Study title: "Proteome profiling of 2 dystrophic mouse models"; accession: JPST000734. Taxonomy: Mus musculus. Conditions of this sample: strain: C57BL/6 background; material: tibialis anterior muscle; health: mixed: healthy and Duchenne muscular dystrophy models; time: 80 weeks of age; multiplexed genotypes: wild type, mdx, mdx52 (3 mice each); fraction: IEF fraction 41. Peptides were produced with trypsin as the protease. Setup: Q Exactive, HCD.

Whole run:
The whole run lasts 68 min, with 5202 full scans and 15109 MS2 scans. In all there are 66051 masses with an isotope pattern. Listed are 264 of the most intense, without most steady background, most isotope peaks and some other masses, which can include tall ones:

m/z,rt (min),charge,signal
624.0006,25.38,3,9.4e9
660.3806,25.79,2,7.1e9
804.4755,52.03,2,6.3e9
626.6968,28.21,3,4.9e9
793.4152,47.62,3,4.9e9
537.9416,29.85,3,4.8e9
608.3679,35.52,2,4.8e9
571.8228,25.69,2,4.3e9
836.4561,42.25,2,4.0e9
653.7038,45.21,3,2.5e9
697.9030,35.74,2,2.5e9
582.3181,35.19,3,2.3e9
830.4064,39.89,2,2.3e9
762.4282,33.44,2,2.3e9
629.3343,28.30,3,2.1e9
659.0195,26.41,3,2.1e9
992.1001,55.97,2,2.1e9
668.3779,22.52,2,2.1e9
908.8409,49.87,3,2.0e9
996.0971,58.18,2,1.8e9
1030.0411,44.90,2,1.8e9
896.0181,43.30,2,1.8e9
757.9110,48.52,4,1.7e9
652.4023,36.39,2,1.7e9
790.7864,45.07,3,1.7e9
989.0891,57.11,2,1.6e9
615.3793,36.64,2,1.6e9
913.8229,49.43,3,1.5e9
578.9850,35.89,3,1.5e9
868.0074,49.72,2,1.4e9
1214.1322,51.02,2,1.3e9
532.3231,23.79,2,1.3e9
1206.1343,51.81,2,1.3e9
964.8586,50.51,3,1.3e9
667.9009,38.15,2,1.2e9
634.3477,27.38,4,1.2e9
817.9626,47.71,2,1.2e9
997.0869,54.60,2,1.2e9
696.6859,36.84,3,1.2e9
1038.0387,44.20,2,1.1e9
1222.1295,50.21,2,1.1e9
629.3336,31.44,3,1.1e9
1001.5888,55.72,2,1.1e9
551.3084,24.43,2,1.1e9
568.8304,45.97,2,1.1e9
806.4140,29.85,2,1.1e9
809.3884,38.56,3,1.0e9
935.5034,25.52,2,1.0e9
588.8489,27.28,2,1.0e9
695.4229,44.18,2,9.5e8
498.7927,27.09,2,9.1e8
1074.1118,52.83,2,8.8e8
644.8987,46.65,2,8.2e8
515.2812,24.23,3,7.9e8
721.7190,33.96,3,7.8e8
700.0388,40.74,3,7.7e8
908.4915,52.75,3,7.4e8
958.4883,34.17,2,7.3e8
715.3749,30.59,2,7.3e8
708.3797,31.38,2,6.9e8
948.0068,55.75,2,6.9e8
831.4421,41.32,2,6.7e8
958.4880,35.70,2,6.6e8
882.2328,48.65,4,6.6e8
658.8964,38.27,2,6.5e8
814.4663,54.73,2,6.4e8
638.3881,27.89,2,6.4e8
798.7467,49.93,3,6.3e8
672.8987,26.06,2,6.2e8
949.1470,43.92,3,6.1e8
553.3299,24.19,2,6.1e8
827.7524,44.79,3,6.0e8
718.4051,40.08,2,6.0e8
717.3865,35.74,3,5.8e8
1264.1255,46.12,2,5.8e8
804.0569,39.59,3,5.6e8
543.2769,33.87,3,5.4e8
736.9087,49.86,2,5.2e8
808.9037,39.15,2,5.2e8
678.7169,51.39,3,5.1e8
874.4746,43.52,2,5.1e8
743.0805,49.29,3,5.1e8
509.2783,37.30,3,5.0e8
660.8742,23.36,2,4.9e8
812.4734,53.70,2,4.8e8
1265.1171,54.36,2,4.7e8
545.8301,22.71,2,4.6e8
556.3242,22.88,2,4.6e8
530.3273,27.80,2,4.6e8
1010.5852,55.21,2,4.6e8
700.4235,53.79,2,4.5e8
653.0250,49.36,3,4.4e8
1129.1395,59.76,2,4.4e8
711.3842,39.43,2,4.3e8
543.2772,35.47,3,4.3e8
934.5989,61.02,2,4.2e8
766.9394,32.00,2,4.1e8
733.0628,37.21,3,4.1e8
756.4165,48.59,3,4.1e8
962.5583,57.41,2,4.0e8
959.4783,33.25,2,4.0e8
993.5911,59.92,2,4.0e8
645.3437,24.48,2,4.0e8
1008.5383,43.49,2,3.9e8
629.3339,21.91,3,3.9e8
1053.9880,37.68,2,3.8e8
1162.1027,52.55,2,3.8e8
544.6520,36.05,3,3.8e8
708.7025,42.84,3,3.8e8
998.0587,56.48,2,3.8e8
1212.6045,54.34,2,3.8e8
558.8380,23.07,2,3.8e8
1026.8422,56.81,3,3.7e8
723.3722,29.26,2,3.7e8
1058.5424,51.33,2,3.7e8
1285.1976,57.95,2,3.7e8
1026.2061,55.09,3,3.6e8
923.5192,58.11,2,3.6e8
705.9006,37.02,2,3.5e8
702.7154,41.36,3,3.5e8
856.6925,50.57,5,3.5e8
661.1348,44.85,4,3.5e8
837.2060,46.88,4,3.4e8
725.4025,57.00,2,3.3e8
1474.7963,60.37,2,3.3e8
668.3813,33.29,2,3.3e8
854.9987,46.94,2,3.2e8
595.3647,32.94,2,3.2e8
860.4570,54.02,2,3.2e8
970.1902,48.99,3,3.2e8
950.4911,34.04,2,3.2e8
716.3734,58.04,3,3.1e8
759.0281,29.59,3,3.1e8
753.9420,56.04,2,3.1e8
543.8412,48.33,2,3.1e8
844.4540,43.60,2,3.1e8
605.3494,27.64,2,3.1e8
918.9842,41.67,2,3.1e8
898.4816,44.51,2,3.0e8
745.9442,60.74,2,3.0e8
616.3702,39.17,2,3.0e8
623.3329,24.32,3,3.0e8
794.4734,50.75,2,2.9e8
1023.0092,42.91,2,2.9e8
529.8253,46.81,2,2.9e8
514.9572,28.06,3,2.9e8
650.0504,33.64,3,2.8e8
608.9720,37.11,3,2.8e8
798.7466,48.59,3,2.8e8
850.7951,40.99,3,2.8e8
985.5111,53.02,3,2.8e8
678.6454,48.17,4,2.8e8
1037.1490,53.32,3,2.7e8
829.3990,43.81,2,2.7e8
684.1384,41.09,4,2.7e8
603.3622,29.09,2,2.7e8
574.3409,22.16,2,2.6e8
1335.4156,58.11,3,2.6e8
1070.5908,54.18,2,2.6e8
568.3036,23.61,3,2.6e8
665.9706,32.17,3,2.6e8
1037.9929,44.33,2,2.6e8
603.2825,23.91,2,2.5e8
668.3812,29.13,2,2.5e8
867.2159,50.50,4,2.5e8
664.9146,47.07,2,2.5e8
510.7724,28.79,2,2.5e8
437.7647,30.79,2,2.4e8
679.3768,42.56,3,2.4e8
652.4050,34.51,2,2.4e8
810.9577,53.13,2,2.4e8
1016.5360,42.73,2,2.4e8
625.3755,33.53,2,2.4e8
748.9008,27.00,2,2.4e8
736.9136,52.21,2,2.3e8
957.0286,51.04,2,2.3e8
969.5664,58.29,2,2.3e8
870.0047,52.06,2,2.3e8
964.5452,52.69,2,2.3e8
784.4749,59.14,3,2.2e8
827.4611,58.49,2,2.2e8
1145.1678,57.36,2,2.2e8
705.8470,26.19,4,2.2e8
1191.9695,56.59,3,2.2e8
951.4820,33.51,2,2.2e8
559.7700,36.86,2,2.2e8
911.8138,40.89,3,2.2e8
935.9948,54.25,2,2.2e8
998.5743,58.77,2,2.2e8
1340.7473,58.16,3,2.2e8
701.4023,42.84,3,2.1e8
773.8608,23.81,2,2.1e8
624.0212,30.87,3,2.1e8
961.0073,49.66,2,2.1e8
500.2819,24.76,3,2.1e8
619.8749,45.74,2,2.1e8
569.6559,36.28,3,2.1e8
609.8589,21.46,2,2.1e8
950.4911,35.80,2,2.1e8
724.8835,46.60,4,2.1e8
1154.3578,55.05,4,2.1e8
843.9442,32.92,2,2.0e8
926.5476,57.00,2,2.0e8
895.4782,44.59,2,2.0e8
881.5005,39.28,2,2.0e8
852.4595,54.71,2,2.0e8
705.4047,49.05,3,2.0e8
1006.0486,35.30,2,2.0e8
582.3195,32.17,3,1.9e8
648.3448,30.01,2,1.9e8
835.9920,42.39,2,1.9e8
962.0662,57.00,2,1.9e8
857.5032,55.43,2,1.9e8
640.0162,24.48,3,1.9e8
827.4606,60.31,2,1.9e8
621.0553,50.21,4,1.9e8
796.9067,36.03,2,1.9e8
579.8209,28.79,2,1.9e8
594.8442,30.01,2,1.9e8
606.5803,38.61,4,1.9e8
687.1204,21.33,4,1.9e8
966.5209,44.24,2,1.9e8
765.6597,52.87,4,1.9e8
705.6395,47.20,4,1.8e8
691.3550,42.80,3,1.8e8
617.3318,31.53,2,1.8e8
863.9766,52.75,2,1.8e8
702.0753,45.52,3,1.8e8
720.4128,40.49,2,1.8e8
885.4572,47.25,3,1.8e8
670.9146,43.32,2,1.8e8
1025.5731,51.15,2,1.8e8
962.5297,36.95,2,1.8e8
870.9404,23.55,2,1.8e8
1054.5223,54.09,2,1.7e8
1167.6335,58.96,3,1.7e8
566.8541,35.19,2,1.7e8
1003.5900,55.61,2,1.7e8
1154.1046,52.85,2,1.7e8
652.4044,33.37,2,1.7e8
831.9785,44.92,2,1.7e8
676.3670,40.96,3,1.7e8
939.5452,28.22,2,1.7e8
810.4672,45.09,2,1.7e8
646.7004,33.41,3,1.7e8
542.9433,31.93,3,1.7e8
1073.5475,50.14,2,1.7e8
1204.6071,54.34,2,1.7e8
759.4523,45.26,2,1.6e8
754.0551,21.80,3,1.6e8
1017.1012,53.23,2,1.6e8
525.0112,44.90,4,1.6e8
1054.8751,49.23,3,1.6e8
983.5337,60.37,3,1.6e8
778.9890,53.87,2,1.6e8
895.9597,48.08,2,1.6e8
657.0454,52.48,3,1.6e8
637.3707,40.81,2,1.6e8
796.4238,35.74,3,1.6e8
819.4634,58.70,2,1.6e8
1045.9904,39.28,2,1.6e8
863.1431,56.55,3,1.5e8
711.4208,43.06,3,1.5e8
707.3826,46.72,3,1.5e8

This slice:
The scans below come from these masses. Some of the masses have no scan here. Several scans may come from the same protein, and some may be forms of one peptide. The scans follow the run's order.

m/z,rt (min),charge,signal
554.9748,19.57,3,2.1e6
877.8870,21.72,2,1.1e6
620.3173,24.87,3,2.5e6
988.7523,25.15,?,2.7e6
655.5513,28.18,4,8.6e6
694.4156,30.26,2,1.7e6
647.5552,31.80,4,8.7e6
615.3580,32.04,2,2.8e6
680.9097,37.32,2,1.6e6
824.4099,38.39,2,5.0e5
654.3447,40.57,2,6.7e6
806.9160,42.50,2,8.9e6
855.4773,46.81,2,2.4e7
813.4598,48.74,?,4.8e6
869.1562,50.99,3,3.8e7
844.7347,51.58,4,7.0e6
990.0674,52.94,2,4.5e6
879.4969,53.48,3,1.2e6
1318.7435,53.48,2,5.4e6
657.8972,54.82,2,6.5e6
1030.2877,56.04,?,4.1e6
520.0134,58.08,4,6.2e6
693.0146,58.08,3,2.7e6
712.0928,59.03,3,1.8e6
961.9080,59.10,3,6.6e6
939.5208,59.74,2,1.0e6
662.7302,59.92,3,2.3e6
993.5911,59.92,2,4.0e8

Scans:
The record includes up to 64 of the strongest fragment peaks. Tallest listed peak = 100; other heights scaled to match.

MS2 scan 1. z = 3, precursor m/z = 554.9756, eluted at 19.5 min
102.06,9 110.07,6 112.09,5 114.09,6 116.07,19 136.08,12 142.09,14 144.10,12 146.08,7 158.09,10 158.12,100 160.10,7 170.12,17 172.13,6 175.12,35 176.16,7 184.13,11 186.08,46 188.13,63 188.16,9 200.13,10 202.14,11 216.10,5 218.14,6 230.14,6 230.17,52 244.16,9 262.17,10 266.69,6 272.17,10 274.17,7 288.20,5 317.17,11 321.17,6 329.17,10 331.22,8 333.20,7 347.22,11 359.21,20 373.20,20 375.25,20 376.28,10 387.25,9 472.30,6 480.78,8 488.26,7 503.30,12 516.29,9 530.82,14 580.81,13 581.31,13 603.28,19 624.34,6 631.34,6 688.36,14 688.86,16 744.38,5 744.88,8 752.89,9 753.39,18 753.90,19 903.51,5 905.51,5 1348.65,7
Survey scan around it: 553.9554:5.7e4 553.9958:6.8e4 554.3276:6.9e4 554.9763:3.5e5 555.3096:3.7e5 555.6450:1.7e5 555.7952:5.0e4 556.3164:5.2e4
Proposed sequence: [TMT6plex]-EEDK[TMT6plex]AETNIR
Probability correct: 99%
Interpreted peaks: Imm-E at 102.06, Imm-R-17 at 112.09, y1-17 at 158.09, y1 at 175.12, cleaved tag at 230.17, y2 at 288.20, a1 at 331.22, b1 at 359.21, b4^2 at 480.78, b2 at 488.26, y4 at 503.30, b5^2 at 516.29, y7^2 at 530.82, b6^2 at 580.81, b6^2+i at 581.31, b3 at 603.28, b7^2 at 631.34, b8^2 at 688.36, b8^2+i at 688.86

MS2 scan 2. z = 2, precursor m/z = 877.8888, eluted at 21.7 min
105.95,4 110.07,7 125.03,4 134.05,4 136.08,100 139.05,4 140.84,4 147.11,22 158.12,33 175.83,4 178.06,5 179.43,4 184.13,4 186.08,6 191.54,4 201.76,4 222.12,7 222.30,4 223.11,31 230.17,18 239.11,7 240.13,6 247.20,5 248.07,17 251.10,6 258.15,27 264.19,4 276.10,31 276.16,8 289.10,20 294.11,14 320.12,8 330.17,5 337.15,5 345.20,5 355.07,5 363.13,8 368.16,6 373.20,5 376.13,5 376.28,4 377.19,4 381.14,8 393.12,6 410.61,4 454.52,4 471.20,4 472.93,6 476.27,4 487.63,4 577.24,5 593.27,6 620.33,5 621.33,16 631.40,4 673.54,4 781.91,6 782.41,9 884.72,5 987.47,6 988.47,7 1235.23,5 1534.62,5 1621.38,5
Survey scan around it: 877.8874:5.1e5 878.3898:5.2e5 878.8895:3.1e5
Proposed sequence: none found

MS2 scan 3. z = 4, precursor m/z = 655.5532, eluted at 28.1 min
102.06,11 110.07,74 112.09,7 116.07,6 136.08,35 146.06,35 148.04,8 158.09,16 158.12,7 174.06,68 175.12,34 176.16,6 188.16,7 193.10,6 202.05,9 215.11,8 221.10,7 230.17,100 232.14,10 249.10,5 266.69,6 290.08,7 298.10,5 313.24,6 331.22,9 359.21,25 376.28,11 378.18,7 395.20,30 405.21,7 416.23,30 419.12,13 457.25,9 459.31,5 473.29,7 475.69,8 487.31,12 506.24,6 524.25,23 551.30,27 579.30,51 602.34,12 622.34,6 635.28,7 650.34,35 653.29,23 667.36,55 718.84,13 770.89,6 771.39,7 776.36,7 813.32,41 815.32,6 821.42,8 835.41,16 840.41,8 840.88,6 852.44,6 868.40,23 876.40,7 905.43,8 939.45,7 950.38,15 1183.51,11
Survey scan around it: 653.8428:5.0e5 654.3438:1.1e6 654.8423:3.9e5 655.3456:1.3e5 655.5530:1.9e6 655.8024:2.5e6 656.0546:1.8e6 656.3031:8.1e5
Proposed sequence: [TMT6plex]-EGYAW[Dioxidation]AEDK[TMT6plex]EHC[Carbamidomethyl]EEYGR
Probability correct: 90%
Interpreted peaks: Imm-E at 102.06, Imm-H at 110.07, Imm-R-17 at 112.09, Imm-Y at 136.08, y1-17 at 158.09, y1 at 175.12, y2-17 at 215.11, cleaved tag at 230.17, y2 at 232.14, int. C[Carbamidomethyl]E at 290.08, int. HC[Carbamidomethyl] at 298.10, a1 at 331.22, b1 at 359.21, y3-17 at 378.18, y3 at 395.20, b2 at 416.23, int. C[Carbamidomethyl]EE at 419.12, int. K[TMT6plex]E-28 at 459.31, int. DK[TMT6plex] at 473.29, y7^2 at 475.69, int. K[TMT6plex]E at 487.31, y4-18 at 506.24, y4 at 524.25, a3 at 551.30, b3 at 579.30, int. EDK[TMT6plex] at 602.34, a4 at 622.34, y5-18 at 635.28, b4 at 650.34, y5 at 653.29, y9^2 at 718.84, b9^2 at 770.89, b9^2+i at 771.39, y10^2 at 776.36, y6 at 813.32, b10^2 at 835.41, a5 at 840.41, y11^2 at 840.88, b5 at 868.40, y12^2 at 876.40, b6 at 939.45, y7 at 950.38, b8 at 1183.51

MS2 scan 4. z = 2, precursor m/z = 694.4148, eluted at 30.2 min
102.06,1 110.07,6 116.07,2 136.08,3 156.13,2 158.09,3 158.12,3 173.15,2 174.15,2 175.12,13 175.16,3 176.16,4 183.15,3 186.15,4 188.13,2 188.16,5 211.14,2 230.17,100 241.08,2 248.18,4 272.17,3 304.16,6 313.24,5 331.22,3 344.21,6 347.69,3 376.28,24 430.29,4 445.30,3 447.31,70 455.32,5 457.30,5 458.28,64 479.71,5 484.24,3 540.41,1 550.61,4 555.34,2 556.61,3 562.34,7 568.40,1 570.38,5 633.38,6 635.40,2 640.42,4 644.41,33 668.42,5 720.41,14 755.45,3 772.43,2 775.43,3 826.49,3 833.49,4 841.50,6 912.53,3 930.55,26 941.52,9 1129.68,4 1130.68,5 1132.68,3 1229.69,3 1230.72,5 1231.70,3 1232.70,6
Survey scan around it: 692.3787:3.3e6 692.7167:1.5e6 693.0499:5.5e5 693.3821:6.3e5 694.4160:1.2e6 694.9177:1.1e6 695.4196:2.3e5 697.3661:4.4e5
Proposed sequence: [TMT6plex]-K[Succinyl]PISADAK[TMT6plex]
Probability correct: 90%
Interpreted peaks: int. PI-28 at 183.15, int. PI at 211.14, cleaved tag at 230.17, y1 at 376.28, a1 at 430.29, y2 at 447.31, b1 at 458.28, int. PISAD at 484.24, b2 at 555.34, y3 at 562.34, y4 at 633.38, a3 at 640.42, b3 at 668.42, y5 at 720.41, b4 at 755.45, b5 at 826.49, y6 at 833.49, y7-18 at 912.53, y7 at 930.55, b6 at 941.52

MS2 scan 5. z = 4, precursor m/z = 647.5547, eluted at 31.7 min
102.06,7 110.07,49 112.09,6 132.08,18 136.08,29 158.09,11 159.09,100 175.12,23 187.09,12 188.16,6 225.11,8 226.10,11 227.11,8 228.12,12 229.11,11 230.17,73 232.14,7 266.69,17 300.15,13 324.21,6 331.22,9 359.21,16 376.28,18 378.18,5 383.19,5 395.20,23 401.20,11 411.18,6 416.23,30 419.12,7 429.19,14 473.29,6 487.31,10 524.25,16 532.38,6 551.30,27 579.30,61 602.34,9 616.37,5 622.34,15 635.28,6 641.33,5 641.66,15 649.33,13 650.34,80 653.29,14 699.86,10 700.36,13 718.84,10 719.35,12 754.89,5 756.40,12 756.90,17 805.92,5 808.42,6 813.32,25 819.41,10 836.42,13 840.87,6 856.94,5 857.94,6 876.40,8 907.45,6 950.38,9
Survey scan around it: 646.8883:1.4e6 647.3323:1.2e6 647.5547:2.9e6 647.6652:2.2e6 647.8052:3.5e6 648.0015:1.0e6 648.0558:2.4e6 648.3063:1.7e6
Against scan 3, this peptide measures about 31.99 Da lighter. Recurring here: that scan's y3, y4, y5, y6, y7, y9^2, y11^2 and y12^2. Moved by the same mass, divided by the ion's charge: that scan's b5 to 836.42, b6 to 907.45, b9^2 to 754.89, b10^2 to 819.41.
Proposed sequence: [TMT6plex]-EGYAWAEDK[TMT6plex]EHC[Carbamidomethyl]EEYGR
Probability correct: 99%
Interpreted peaks: Imm-E at 102.06, Imm-H at 110.07, Imm-R-17 at 112.09, Imm-Y at 136.08, y1-17 at 158.09, Imm-W at 159.09, y1 at 175.12, cleaved tag at 230.17, y2 at 232.14, a1 at 331.22, b1 at 359.21, y3-17 at 378.18, y3 at 395.20, b2 at 416.23, int. C[Carbamidomethyl]EE at 419.12, int. DK[TMT6plex] at 473.29, int. K[TMT6plex]E at 487.31, y4 at 524.25, a3 at 551.30, b3 at 579.30, int. EDK[TMT6plex] at 602.34, a4 at 622.34, y5-18 at 635.28, b4 at 650.34, y5 at 653.29, y9^2 at 718.84, y9^2+i at 719.35, b9^2 at 754.89, a5 at 808.42, y6 at 813.32, b10^2 at 819.41, b5 at 836.42, y11^2 at 840.87, y12^2 at 876.40, b6 at 907.45, y7 at 950.38

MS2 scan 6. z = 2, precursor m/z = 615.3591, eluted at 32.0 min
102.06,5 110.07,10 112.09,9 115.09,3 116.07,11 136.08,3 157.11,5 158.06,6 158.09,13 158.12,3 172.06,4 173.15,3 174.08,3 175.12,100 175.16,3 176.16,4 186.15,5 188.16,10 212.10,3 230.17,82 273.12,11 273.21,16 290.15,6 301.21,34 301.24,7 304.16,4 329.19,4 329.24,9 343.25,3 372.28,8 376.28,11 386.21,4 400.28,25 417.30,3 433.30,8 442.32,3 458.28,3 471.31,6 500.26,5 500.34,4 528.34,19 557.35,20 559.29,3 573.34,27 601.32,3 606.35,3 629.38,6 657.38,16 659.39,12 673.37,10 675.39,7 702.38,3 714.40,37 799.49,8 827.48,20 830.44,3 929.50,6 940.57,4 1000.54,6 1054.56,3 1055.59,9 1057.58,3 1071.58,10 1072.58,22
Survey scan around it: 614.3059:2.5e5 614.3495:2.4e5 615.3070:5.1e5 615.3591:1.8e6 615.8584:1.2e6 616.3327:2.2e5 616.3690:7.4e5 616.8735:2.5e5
Proposed sequence: [TMT6plex]-AVQEGLIDR
Probability correct: 99%
Interpreted peaks: Imm-E at 102.06, Imm-R-17 at 112.09, y1-18 at 157.11, y1-17 at 158.09, y1 at 175.12, cleaved tag at 230.17, y2-17 at 273.12, a1 at 273.21, y2 at 290.15, b1 at 301.21, a2 at 372.28, y3-17 at 386.21, b2 at 400.28, a3 at 500.34, b3 at 528.34, y5 at 573.34, prec-18^2 at 606.35, a4 at 629.38, b4 at 657.38, y6 at 702.38, b5 at 714.40, a6 at 799.49, b6 at 827.48, y7 at 830.44, y8 at 929.50, b7 at 940.57, b8 at 1055.59

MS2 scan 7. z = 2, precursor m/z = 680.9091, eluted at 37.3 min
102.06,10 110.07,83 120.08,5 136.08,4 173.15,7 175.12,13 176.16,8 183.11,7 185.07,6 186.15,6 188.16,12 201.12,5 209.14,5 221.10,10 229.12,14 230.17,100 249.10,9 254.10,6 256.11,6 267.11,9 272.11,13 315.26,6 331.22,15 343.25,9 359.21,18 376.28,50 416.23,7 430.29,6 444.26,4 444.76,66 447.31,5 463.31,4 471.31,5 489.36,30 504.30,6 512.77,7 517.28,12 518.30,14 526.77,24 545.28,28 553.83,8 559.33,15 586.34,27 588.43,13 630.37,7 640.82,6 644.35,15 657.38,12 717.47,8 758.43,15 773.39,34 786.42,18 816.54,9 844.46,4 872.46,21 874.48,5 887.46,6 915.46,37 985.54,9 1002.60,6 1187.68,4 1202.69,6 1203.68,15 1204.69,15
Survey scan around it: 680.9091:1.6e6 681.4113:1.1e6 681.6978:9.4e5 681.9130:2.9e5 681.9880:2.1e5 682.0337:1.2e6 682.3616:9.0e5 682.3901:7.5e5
Proposed sequence: [TMT6plex]-EGEVEVLK[TMT6plex]
Probability correct: 99%
Interpreted peaks: Imm-E at 102.06, cleaved tag at 230.17, a1 at 331.22, b1 at 359.21, y1 at 376.28, b2 at 416.23, y2 at 489.36, a3 at 517.28, b3 at 545.28, y3 at 588.43, b4 at 644.35, y4 at 717.47, b5 at 773.39, y5 at 816.54, a6 at 844.46, b6 at 872.46, b7 at 985.54, y7 at 1002.60

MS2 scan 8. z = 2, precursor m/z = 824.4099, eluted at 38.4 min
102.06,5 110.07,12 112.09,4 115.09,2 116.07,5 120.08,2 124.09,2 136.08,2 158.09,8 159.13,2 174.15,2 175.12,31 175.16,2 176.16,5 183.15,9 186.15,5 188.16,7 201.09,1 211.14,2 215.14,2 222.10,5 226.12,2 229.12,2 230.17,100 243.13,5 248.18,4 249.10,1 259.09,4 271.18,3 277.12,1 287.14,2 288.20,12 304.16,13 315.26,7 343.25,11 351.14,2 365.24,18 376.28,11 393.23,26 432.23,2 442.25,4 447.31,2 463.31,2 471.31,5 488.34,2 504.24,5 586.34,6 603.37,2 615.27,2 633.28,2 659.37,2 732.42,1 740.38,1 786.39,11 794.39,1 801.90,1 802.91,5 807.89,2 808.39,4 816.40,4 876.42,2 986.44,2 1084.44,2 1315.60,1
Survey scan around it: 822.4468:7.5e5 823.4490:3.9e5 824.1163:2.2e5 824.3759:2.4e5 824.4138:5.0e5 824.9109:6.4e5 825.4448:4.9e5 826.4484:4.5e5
Proposed sequence: unknown

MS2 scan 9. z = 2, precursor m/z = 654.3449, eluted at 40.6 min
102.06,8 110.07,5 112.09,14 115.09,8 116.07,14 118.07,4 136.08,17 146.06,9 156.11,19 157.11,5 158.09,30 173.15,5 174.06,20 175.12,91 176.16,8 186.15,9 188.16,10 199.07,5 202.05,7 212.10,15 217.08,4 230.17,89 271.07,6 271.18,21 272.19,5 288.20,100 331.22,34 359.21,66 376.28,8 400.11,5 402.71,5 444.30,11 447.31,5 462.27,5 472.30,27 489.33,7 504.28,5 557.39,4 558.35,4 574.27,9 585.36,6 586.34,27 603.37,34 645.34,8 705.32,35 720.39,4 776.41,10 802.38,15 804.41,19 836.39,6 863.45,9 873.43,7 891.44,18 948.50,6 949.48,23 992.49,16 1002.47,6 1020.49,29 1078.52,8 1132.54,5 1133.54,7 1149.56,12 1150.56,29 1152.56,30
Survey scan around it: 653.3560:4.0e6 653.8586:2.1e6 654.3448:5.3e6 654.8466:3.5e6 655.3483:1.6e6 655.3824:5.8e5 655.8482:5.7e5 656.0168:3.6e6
Proposed sequence: [TMT6plex]-ELNW[Dioxidation]SELR
Probability correct: 90%
Interpreted peaks: Imm-E at 102.06, Imm-R-17 at 112.09, y1-18 at 157.11, y1-17 at 158.09, y1 at 175.12, int. SE-18 at 199.07, int. SE at 217.08, cleaved tag at 230.17, y2-17 at 271.18, y2 at 288.20, a1 at 331.22, b1 at 359.21, a2 at 444.30, b2 at 472.30, y4 at 504.28, a3 at 558.35, b3 at 586.34, prec-18^2 at 645.34, y5-17 at 705.32, a4 at 776.41, b4 at 804.41, y6 at 836.39, a5 at 863.45, b5-18 at 873.43, b5 at 891.44, y7 at 949.48, a6 at 992.49, b6-18 at 1002.47, b6 at 1020.49

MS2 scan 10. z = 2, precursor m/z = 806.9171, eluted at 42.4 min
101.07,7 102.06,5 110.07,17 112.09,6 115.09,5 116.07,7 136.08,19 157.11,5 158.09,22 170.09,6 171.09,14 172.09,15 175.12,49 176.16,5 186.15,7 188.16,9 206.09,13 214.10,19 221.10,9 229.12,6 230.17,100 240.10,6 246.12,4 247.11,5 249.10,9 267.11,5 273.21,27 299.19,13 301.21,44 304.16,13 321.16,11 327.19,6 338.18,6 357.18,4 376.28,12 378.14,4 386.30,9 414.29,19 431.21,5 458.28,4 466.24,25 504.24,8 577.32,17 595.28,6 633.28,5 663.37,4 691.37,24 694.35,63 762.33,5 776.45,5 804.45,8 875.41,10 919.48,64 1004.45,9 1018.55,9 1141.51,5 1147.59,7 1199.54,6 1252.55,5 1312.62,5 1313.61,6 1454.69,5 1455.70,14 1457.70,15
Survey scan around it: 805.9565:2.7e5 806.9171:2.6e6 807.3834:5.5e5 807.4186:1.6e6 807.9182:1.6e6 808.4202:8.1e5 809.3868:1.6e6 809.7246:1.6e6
Proposed sequence: [TMT6plex]-AIM[Dioxidation]NLDVEQYR
Probability correct: 90%
Interpreted peaks: Imm-Q at 101.07, Imm-E at 102.06, Imm-R-17 at 112.09, Imm-Y at 136.08, y1-18 at 157.11, y1-17 at 158.09, y1 at 175.12, int. LD at 229.12, cleaved tag at 230.17, a1 at 273.21, b1 at 301.21, y2-17 at 321.16, y2 at 338.18, int. VEQ at 357.18, a2 at 386.30, b2 at 414.29, y3 at 466.24, b3 at 577.32, y4 at 595.28, a4 at 663.37, b4 at 691.37, y5 at 694.35, a5 at 776.45, b5 at 804.45, b6 at 919.48, b7 at 1018.55, b8 at 1147.59, y9 at 1199.54, y10 at 1312.62, y10+i at 1313.61

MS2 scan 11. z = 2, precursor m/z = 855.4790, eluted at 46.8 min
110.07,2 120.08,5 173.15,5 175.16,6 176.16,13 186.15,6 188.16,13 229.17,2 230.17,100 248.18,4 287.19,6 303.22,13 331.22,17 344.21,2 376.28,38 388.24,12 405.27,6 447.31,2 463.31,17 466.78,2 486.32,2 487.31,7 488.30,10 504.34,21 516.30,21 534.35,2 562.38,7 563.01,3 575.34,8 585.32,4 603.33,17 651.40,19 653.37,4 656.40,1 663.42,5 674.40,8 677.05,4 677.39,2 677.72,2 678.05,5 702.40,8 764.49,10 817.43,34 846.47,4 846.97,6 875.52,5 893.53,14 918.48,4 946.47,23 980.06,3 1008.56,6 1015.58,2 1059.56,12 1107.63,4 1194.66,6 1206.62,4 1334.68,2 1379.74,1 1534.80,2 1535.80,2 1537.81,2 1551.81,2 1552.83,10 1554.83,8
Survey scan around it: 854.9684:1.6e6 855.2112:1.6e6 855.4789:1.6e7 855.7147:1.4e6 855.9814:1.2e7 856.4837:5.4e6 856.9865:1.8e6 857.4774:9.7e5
Proposed sequence: [TMT6plex]-TGQSVDELFQK[TMT6plex]
Probability correct: 99%
Interpreted peaks: Imm-F at 120.08, cleaved tag at 230.17, a1 at 303.22, b1 at 331.22, y1 at 376.28, b2 at 388.24, y2-18 at 486.32, y2-17 at 487.31, a3 at 488.30, y2 at 504.34, b3 at 516.30, a4 at 575.34, b4-18 at 585.32, b4 at 603.33, y3 at 651.40, a5 at 674.40, b5 at 702.40, y4 at 764.49, b6 at 817.43, prec-18^2 at 846.47, prec-17^2 at 846.97, y5-18 at 875.52, y5 at 893.53, a7 at 918.48, b7 at 946.47, y6 at 1008.56, b8 at 1059.56, y7 at 1107.63, y8 at 1194.66, b9 at 1206.62, b10 at 1334.68, y10 at 1379.74

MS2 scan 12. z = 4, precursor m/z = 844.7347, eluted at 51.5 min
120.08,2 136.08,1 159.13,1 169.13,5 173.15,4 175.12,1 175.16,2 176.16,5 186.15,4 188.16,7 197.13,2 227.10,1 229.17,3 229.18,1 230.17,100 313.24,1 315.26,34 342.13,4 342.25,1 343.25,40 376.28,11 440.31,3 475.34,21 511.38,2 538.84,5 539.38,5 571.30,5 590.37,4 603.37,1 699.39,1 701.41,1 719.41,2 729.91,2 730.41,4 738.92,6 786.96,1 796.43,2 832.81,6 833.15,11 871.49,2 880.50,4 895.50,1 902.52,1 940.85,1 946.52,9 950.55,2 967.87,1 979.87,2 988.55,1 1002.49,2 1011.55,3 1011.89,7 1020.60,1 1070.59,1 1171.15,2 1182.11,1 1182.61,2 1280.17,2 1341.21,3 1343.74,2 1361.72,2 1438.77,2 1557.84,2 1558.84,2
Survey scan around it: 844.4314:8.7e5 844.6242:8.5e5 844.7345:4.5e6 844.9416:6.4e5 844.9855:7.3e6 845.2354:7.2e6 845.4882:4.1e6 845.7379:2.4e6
Proposed sequence: [TMT6plex]-IPVPEDK[TMT6plex]YTALVDQE[Methyl]EK[TMT6plex]EDVK[TMT6plex]
Probability correct: 65%
Next best: [TMT6plex]-IPVPEDK[TMT6plex]YTALVDQEE[Methyl]K[TMT6plex]EDVK[TMT6plex], 25%
The fragments leave the site open.
Interpreted peaks under the best match: Imm-Y at 136.08, int. PV-28 at 169.13, int. PV at 197.13, int. PE at 227.10, cleaved tag at 230.17, a1 at 315.26, int. PED at 342.13, b1 at 343.25, y1 at 376.28, b2 at 440.31, y2 at 475.34, a3 at 511.38, y5^2 at 538.84, b3 at 539.38, y3 at 590.37, y6^2 at 603.37, int. PEDK[TMT6plex] at 699.39, y4-18 at 701.41, y4 at 719.41, y8-18^2 at 729.91, y8-17^2 at 730.41, y8^2 at 738.92, b10^2 at 786.96, y9^2 at 796.43, y15^3 at 832.81, y15^3+i at 833.15, b6 at 880.50, y11^2 at 902.52, y18^3 at 946.52, b13^2 at 950.55, b19^3 at 967.87, y13^2 at 988.55, y20^3 at 1011.89

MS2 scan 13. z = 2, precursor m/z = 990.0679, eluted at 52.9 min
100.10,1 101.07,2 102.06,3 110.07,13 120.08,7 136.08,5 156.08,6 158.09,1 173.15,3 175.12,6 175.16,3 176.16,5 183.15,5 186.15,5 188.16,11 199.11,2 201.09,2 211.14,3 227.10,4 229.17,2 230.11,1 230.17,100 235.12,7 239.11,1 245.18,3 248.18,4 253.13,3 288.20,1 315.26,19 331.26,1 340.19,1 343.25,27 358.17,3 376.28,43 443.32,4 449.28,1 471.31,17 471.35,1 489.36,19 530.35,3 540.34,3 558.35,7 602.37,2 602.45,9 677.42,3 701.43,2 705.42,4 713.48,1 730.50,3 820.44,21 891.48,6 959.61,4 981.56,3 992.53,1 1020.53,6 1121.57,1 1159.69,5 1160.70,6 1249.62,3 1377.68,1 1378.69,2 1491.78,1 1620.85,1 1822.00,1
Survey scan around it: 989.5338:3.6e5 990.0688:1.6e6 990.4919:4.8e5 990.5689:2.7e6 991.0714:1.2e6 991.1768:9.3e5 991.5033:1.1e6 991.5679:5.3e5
Proposed sequence: [TMT6plex]-IQSFDAETQQLLK[TMT6plex]
Probability correct: 99%
Interpreted peaks: Imm-Q at 101.07, Imm-E at 102.06, Imm-F at 120.08, int. AE at 201.09, int. TQ at 230.11, cleaved tag at 230.17, a1 at 315.26, b1 at 343.25, int. TQQ at 358.17, y1 at 376.28, a2 at 443.32, b2 at 471.31, y2-18 at 471.35, y2 at 489.36, a3 at 530.35, b3-18 at 540.34, b3 at 558.35, y3 at 602.45, a4 at 677.42, b4 at 705.42, y4-17 at 713.48, y4 at 730.50, b5 at 820.44, b6 at 891.48, y6 at 959.61, prec-17^2 at 981.56, a7 at 992.53, b7 at 1020.53, b8 at 1121.57, y8 at 1159.69, y8+i at 1160.70, b9 at 1249.62, b10 at 1377.68

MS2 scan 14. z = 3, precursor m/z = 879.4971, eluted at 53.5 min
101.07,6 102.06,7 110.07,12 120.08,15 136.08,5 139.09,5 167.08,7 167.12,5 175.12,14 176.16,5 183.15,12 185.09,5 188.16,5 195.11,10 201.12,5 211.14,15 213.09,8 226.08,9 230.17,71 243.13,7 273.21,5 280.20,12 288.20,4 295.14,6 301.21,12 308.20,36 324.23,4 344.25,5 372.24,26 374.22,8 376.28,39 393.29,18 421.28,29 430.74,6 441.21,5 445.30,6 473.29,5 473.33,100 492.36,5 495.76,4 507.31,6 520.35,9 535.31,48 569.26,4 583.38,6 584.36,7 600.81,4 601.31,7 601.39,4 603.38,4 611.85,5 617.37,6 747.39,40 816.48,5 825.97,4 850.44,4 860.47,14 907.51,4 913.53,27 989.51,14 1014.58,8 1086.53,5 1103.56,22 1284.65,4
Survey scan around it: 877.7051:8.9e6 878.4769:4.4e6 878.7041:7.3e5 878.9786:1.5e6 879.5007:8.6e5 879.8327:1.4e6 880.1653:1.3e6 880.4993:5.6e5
Proposed sequence: [TMT6plex]-AAYPDLENPPLIVTPSQQPK[TMT6plex]
Probability correct: 99%
Interpreted peaks: Imm-Q at 101.07, Imm-E at 102.06, Imm-Y at 136.08, int. PS-18 at 167.08, int. PP-28 at 167.12, int. PL-28 at 183.15, int. PS at 185.09, int. PP at 195.11, int. VT at 201.12, int. PL at 211.14, int. PD at 213.09, cleaved tag at 230.17, int. LE at 243.13, a1 at 273.21, b1 at 301.21, int. PPL at 308.20, int. PLI at 324.23, a2 at 344.25, b2 at 372.24, y1 at 376.28, int. PPLI at 421.28, int. PSQQ at 441.21, y2 at 473.33, a3 at 507.31, int. PPLIV at 520.35, b3 at 535.31, int. PDLEN at 569.26, y3-18 at 583.38, y3-17 at 584.36, y3 at 601.39, b5 at 747.39, y5 at 816.48, b6 at 860.47, y6 at 913.53, b7 at 989.51, y7 at 1014.58, b8-17 at 1086.53, b8 at 1103.56

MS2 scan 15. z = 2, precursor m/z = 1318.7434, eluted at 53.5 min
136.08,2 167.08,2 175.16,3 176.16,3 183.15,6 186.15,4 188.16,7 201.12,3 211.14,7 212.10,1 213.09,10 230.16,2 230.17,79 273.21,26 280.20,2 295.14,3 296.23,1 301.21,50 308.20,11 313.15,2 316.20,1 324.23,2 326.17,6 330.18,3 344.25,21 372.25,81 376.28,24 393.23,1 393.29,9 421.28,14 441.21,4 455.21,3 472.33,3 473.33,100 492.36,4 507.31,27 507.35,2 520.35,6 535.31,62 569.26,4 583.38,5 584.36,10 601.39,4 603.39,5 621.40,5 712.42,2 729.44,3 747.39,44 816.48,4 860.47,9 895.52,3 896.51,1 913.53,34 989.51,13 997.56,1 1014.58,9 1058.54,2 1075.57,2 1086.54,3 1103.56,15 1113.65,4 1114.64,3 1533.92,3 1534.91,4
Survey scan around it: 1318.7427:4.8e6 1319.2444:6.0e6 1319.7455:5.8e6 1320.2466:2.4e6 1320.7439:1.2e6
The same neutral mass as scan 14, in a different charge state and at about the same time. Recurring here: scan 14's b7, b8, y1, y2, y3, y5, y6 and y7.
Proposed sequence: [TMT6plex]-AAYPDLENPPLIVTPSQQPK[TMT6plex]
Probability correct: 99%
Interpreted peaks: Imm-Y at 136.08, int. PL-28 at 183.15, int. VT at 201.12, int. PL at 211.14, int. NP at 212.10, int. PD at 213.09, cleaved tag at 230.17, a1 at 273.21, int. PSQ-18 at 295.14, b1 at 301.21, int. PPL at 308.20, int. PSQ at 313.15, int. PLI at 324.23, int. PDL at 326.17, a2 at 344.25, b2 at 372.25, y1 at 376.28, int. PPLI at 421.28, int. PSQQ at 441.21, int. PDLE at 455.21, y2 at 473.33, a3 at 507.31, int. PPLIV at 520.35, b3 at 535.31, int. PDLEN at 569.26, y3-18 at 583.38, y3-17 at 584.36, y3 at 601.39, int. PPLIVT at 621.40, y4-17 at 712.42, y4 at 729.44, b5 at 747.39, y5 at 816.48, b6 at 860.47, y6-18 at 895.52, y6-17 at 896.51, y6 at 913.53, b7 at 989.51, y7-17 at 997.56, y7 at 1014.58, a8 at 1075.57, b8-17 at 1086.54, b8 at 1103.56, y8 at 1113.65, y12 at 1533.92, y12+i at 1534.91

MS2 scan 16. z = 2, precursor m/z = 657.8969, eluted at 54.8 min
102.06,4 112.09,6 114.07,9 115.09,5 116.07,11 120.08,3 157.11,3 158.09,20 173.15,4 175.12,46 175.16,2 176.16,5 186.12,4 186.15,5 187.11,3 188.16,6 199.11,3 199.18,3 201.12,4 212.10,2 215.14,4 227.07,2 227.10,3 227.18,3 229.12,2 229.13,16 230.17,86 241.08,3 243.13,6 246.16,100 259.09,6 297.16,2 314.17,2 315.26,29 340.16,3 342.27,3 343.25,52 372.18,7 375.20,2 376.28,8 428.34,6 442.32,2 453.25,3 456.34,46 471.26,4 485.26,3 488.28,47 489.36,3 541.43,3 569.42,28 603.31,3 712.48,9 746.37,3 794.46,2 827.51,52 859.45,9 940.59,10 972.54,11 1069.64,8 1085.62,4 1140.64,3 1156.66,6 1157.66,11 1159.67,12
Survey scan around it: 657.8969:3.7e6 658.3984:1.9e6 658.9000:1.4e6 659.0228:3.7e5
Proposed sequence: [TMT6plex]-LLIE[Methyl]DLEAR
Probability correct: 90%
Interpreted peaks: Imm-E at 102.06, Imm-R-17 at 112.09, y1-18 at 157.11, y1-17 at 158.09, y1 at 175.12, int. LI-28 at 199.18, int. DL-28 at 201.12, int. LE-28 at 215.14, int. LI at 227.18, int. DL at 229.12, y2-17 at 229.13, cleaved tag at 230.17, int. E[Methyl]D-18 at 241.08, int. LE at 243.13, y2 at 246.16, int. E[Methyl]D at 259.09, int. LEA at 314.17, a1 at 315.26, b1 at 343.25, int. IE[Methyl]D at 372.18, y3 at 375.20, a2 at 428.34, b2 at 456.34, y4-17 at 471.26, int. LIE[Methyl]D at 485.26, y4 at 488.28, a3 at 541.43, b3 at 569.42, y5 at 603.31, b4 at 712.48, y6 at 746.37, b5 at 827.51, y7 at 859.45, b6 at 940.59, y8 at 972.54, b7 at 1069.64

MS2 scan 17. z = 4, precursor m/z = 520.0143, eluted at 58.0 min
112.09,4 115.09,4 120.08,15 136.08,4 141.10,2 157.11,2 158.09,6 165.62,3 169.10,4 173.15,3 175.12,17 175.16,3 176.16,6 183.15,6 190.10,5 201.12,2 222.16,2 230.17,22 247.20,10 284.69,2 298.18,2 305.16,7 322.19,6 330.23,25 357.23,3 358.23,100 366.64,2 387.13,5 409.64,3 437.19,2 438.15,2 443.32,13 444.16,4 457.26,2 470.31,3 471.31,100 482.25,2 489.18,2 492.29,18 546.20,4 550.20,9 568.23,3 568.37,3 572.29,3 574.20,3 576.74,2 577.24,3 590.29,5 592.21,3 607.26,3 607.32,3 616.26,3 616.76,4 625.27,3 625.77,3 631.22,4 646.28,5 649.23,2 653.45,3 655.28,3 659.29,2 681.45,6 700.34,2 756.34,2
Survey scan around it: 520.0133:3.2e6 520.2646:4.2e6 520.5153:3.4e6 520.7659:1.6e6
Proposed sequence: [TMT6plex]-QLPLSPAYFGEDGIFR with a calcium ion in place of two protons (+37.947 Da); the site is not settled
Probability correct: 90%
Interpreted peaks: Imm-R-17 at 112.09, Imm-F at 120.08, Imm-Y at 136.08, int. PA-28 at 141.10, y1-18 at 157.11, y1-17 at 158.09, int. PA at 169.10, y1 at 175.12, int. LS at 201.12, cleaved tag at 230.17, int. PLS at 298.18, y2-17 at 305.16, y2 at 322.19, a1 at 330.23, b1 at 358.23, a2 at 443.32, b2 at 471.31, y4 at 492.29, b3 at 568.37, y5-17 at 590.29, y5 at 607.32, y11-18^2 at 646.28, a4 at 653.45, y11^2 at 655.28, b4 at 681.45

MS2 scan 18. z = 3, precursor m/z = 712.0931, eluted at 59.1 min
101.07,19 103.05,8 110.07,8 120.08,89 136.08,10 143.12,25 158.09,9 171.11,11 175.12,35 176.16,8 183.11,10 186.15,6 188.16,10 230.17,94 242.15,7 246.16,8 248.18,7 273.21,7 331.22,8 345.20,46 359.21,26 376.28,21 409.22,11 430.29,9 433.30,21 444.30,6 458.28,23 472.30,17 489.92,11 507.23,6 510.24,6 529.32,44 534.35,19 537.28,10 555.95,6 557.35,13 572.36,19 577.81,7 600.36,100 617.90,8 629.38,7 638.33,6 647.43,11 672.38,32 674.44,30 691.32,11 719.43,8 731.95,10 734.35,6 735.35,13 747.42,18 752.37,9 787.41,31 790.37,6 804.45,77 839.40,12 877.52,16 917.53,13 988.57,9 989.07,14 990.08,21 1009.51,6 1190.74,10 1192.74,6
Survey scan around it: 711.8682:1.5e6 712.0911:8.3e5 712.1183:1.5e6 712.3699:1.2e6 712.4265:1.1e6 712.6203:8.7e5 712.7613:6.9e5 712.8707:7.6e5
Proposed sequence: [TMT6plex]-DLVDDLK[TMT6plex]SE[Methyl]LTGK[TMT6plex]
Probability correct: 90%
Interpreted peaks: cleaved tag at 230.17, b1 at 345.20, y1 at 376.28, a2 at 430.29, y2 at 433.30, b2 at 458.28, y3 at 534.35, b3 at 557.35, y7^2 at 617.90, b7^2 at 629.38, y4 at 647.43, b4 at 672.38, y8^2 at 674.44, y9^2 at 731.95, b5 at 787.41, y6 at 877.52

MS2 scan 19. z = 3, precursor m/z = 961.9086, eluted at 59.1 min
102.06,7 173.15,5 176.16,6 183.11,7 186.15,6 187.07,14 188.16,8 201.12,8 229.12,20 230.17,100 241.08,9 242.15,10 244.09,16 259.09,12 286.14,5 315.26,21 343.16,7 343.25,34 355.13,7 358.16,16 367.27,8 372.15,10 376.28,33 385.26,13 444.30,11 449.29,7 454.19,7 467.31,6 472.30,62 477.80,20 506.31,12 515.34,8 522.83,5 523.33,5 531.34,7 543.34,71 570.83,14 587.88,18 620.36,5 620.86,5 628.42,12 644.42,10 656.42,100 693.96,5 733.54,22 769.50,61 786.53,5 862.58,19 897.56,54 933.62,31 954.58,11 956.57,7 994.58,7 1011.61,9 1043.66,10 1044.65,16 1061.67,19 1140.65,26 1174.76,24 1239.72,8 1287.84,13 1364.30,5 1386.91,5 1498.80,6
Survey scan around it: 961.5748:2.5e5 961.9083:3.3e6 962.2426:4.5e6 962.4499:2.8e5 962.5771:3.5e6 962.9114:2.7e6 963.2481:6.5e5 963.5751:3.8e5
Proposed sequence: [TMT6plex]-LEAILQNSPDAK[TMT6plex]IFC[Carbamidomethyl]LVHK[TMT6plex]
Probability correct: 85%
Interpreted peaks: Imm-E at 102.06, int. DA at 187.07, cleaved tag at 230.17, int. LQ at 242.15, a1 at 315.26, b1 at 343.25, y1 at 376.28, a2 at 444.30, b2 at 472.30, a3 at 515.34, b3 at 543.34, a4 at 628.42, b4 at 656.42, b5 at 769.50, b6 at 897.56, b7-17 at 994.58, b7 at 1011.61

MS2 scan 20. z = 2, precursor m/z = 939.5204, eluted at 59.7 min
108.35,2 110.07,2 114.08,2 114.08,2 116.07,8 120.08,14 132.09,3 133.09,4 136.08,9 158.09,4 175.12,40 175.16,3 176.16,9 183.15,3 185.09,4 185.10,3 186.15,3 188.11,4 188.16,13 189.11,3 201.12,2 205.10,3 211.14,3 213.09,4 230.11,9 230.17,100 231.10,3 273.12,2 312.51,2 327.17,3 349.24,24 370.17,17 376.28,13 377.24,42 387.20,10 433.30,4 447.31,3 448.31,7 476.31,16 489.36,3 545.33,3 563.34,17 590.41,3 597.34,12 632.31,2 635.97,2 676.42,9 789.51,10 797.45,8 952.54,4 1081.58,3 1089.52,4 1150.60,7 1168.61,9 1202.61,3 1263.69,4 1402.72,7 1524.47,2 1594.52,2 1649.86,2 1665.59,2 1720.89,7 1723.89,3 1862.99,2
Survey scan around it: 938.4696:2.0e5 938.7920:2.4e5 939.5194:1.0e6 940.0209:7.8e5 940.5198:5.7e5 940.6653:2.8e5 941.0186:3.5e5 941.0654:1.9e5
Proposed sequence: [TMT6plex]-FVSILM[Dioxidation]ESIPLPDR
Probability correct: 90%
Interpreted peaks: Imm-F at 120.08, y1-17 at 158.09, y1 at 175.12, int. IP-28 at 183.15, int. PD-28 at 185.09, int. SI at 201.12, int. IP at 211.14, int. PD at 213.09, cleaved tag at 230.17, y2-17 at 273.12, a1 at 349.24, y3-17 at 370.17, b1 at 377.24, y3 at 387.20, a2 at 448.31, b2 at 476.31, b3-18 at 545.33, b3 at 563.34, y5 at 597.34, b4 at 676.42, b5 at 789.51, y7 at 797.45, b6 at 952.54, b7 at 1081.58, y9 at 1089.52, b8-18 at 1150.60, b8 at 1168.61, y10 at 1202.61, b9-18 at 1263.69, y12 at 1402.72

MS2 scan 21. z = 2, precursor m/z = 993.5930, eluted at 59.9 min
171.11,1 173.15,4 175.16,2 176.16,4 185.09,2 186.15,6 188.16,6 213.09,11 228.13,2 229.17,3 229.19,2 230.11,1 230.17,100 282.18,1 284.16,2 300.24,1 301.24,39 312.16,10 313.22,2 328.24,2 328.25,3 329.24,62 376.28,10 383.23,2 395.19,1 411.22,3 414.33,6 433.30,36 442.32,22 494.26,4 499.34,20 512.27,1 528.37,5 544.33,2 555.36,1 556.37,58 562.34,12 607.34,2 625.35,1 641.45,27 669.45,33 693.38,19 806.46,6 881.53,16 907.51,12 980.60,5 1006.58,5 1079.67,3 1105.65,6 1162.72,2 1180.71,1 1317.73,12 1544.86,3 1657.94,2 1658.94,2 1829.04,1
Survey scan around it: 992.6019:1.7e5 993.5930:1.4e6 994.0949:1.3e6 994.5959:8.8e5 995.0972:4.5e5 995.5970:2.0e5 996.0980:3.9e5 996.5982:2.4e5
Proposed sequence: [TMT6plex]-VIGGLPDVVTIMEGK[TMT6plex]
Probability correct: 99%
Interpreted peaks: int. IG at 171.11, int. PD-28 at 185.09, int. PD at 213.09, int. IGG at 228.13, cleaved tag at 230.17, a1 at 301.24, int. PDV at 312.16, b1 at 329.24, y1 at 376.28, int. PDVV at 411.22, a2 at 414.33, y2 at 433.30, b2 at 442.32, b3 at 499.34, int. PDVVT at 512.27, a4 at 528.37, y3-18 at 544.33, b4 at 556.37, y3 at 562.34, int. PDVVTI at 625.35, a5 at 641.45, b5 at 669.45, y4 at 693.38, y5 at 806.46, b7 at 881.53, y6 at 907.51, b8 at 980.60, y7 at 1006.58, b9 at 1079.67, y8 at 1105.65, b10 at 1180.71, y10 at 1317.73, y13 at 1544.86, y14 at 1657.94, y14+i at 1658.94

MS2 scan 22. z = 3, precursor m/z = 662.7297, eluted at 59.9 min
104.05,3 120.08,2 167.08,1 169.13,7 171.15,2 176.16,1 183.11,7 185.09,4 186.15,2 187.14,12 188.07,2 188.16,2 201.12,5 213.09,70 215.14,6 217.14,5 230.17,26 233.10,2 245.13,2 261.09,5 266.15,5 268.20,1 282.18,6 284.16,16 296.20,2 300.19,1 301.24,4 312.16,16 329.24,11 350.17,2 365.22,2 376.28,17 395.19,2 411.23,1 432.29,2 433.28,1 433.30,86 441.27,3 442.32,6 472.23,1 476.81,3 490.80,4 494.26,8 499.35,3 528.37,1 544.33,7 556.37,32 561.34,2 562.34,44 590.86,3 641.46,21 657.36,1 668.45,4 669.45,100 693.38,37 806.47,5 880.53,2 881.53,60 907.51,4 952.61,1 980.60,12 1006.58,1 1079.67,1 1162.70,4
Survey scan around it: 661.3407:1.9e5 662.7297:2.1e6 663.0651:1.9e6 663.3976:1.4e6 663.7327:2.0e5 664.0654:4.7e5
The same neutral mass as scan 21, at another charge and at about the same time. Shared peaks include that scan's b9, y1, y2, y3, y4, y5, y6 and y7.
Proposed sequence: [TMT6plex]-VIGGLPDVVTIMEGK[TMT6plex]
Probability correct: 99%
Interpreted peaks: Imm-M at 104.05, int. VT-18 at 183.11, int. PD-28 at 185.09, int. TI-28 at 187.14, int. VT at 201.12, int. PD at 213.09, int. TI at 215.14, int. IM-28 at 217.14, cleaved tag at 230.17, int. ME-28 at 233.10, int. IM at 245.13, int. ME at 261.09, int. VVT-18 at 282.18, int. VVT at 300.19, a1 at 301.24, int. PDV at 312.16, b1 at 329.24, y1 at 376.28, int. PDVV at 411.23, y2 at 433.30, b2 at 442.32, b3 at 499.35, a4 at 528.37, y3-18 at 544.33, b4 at 556.37, y3 at 562.34, a5 at 641.46, b5 at 669.45, y4 at 693.38, y5 at 806.47, b7 at 881.53, y6 at 907.51, a8 at 952.61, b8 at 980.60, y7 at 1006.58, b9 at 1079.67, b10-18 at 1162.70

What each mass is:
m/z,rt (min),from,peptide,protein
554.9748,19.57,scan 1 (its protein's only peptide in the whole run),[TMT6plex]-EEDK[TMT6plex]AETNIR,Prune2 (rests on one peptide)
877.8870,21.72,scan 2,not assigned,-
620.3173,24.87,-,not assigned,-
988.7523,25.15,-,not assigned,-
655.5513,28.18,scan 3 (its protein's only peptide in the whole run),[TMT6plex]-EGYAW[Dioxidation]AEDK[TMT6plex]EHC[Carbamidomethyl]EEYGR,Rtcb (rests on one peptide)
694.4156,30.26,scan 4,[TMT6plex]-K[Succinyl]PISADAK[TMT6plex],Fhl1
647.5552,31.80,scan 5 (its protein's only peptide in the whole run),[TMT6plex]-EGYAWAEDK[TMT6plex]EHC[Carbamidomethyl]EEYGR,Rtcb (rests on one peptide)
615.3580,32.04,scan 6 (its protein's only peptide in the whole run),[TMT6plex]-AVQEGLIDR,Macf1 (rests on one peptide)
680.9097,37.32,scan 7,[TMT6plex]-EGEVEVLK[TMT6plex],Cavin1
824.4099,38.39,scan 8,not assigned,-
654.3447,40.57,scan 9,[TMT6plex]-ELNW[Dioxidation]SELR,Gpd2
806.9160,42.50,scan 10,[TMT6plex]-AIM[Dioxidation]NLDVEQYR,Gpd2
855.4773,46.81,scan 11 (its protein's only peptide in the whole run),[TMT6plex]-TGQSVDELFQK[TMT6plex],Rab24 (rests on one peptide)
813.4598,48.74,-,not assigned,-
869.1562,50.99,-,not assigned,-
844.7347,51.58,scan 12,[TMT6plex]-IPVPEDK[TMT6plex]YTALVDQE[Methyl]EK[TMT6plex]EDVK[TMT6plex] (site uncertain),Atp5pd
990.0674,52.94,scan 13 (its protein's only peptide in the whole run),[TMT6plex]-IQSFDAETQQLLK[TMT6plex],Mif4gd (rests on one peptide)
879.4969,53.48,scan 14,[TMT6plex]-AAYPDLENPPLIVTPSQQPK[TMT6plex],Rars1
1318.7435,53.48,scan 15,[TMT6plex]-AAYPDLENPPLIVTPSQQPK[TMT6plex],Rars1
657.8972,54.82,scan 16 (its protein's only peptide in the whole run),[TMT6plex]-LLIE[Methyl]DLEAR,Ndufa13 (rests on one peptide)
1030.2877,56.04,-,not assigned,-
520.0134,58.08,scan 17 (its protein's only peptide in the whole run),"[TMT6plex]-QLPLSPAYFGEDGIFR plus a calcium ion in place of two protons (+37.947 Da), site not determined",Pbxip1 (rests on one peptide)
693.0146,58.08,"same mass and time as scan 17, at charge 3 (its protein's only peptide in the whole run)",[TMT6plex]-QLPLSPAYFGEDGIFR with a calcium ion in place of two protons (+37.947 Da); the site is not settled,Pbxip1 (rests on one peptide)
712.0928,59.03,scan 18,[TMT6plex]-DLVDDLK[TMT6plex]SE[Methyl]LTGK[TMT6plex],Anxa5
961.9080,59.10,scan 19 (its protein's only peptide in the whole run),[TMT6plex]-LEAILQNSPDAK[TMT6plex]IFC[Carbamidomethyl]LVHK[TMT6plex],Rraga (rests on one peptide)
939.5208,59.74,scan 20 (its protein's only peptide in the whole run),[TMT6plex]-FVSILM[Dioxidation]ESIPLPDR,Pnp (rests on one peptide)
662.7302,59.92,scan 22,[TMT6plex]-VIGGLPDVVTIMEGK[TMT6plex],Myom2
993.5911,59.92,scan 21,[TMT6plex]-VIGGLPDVVTIMEGK[TMT6plex],Myom2

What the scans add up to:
- Scans 9 and 10: 2 peptides of Glycerol-3-phosphate dehydrogenase, mitochondrial (Gpd2, Q64521). These scans cover residues 125-135 and 580-587 of its 727 residues.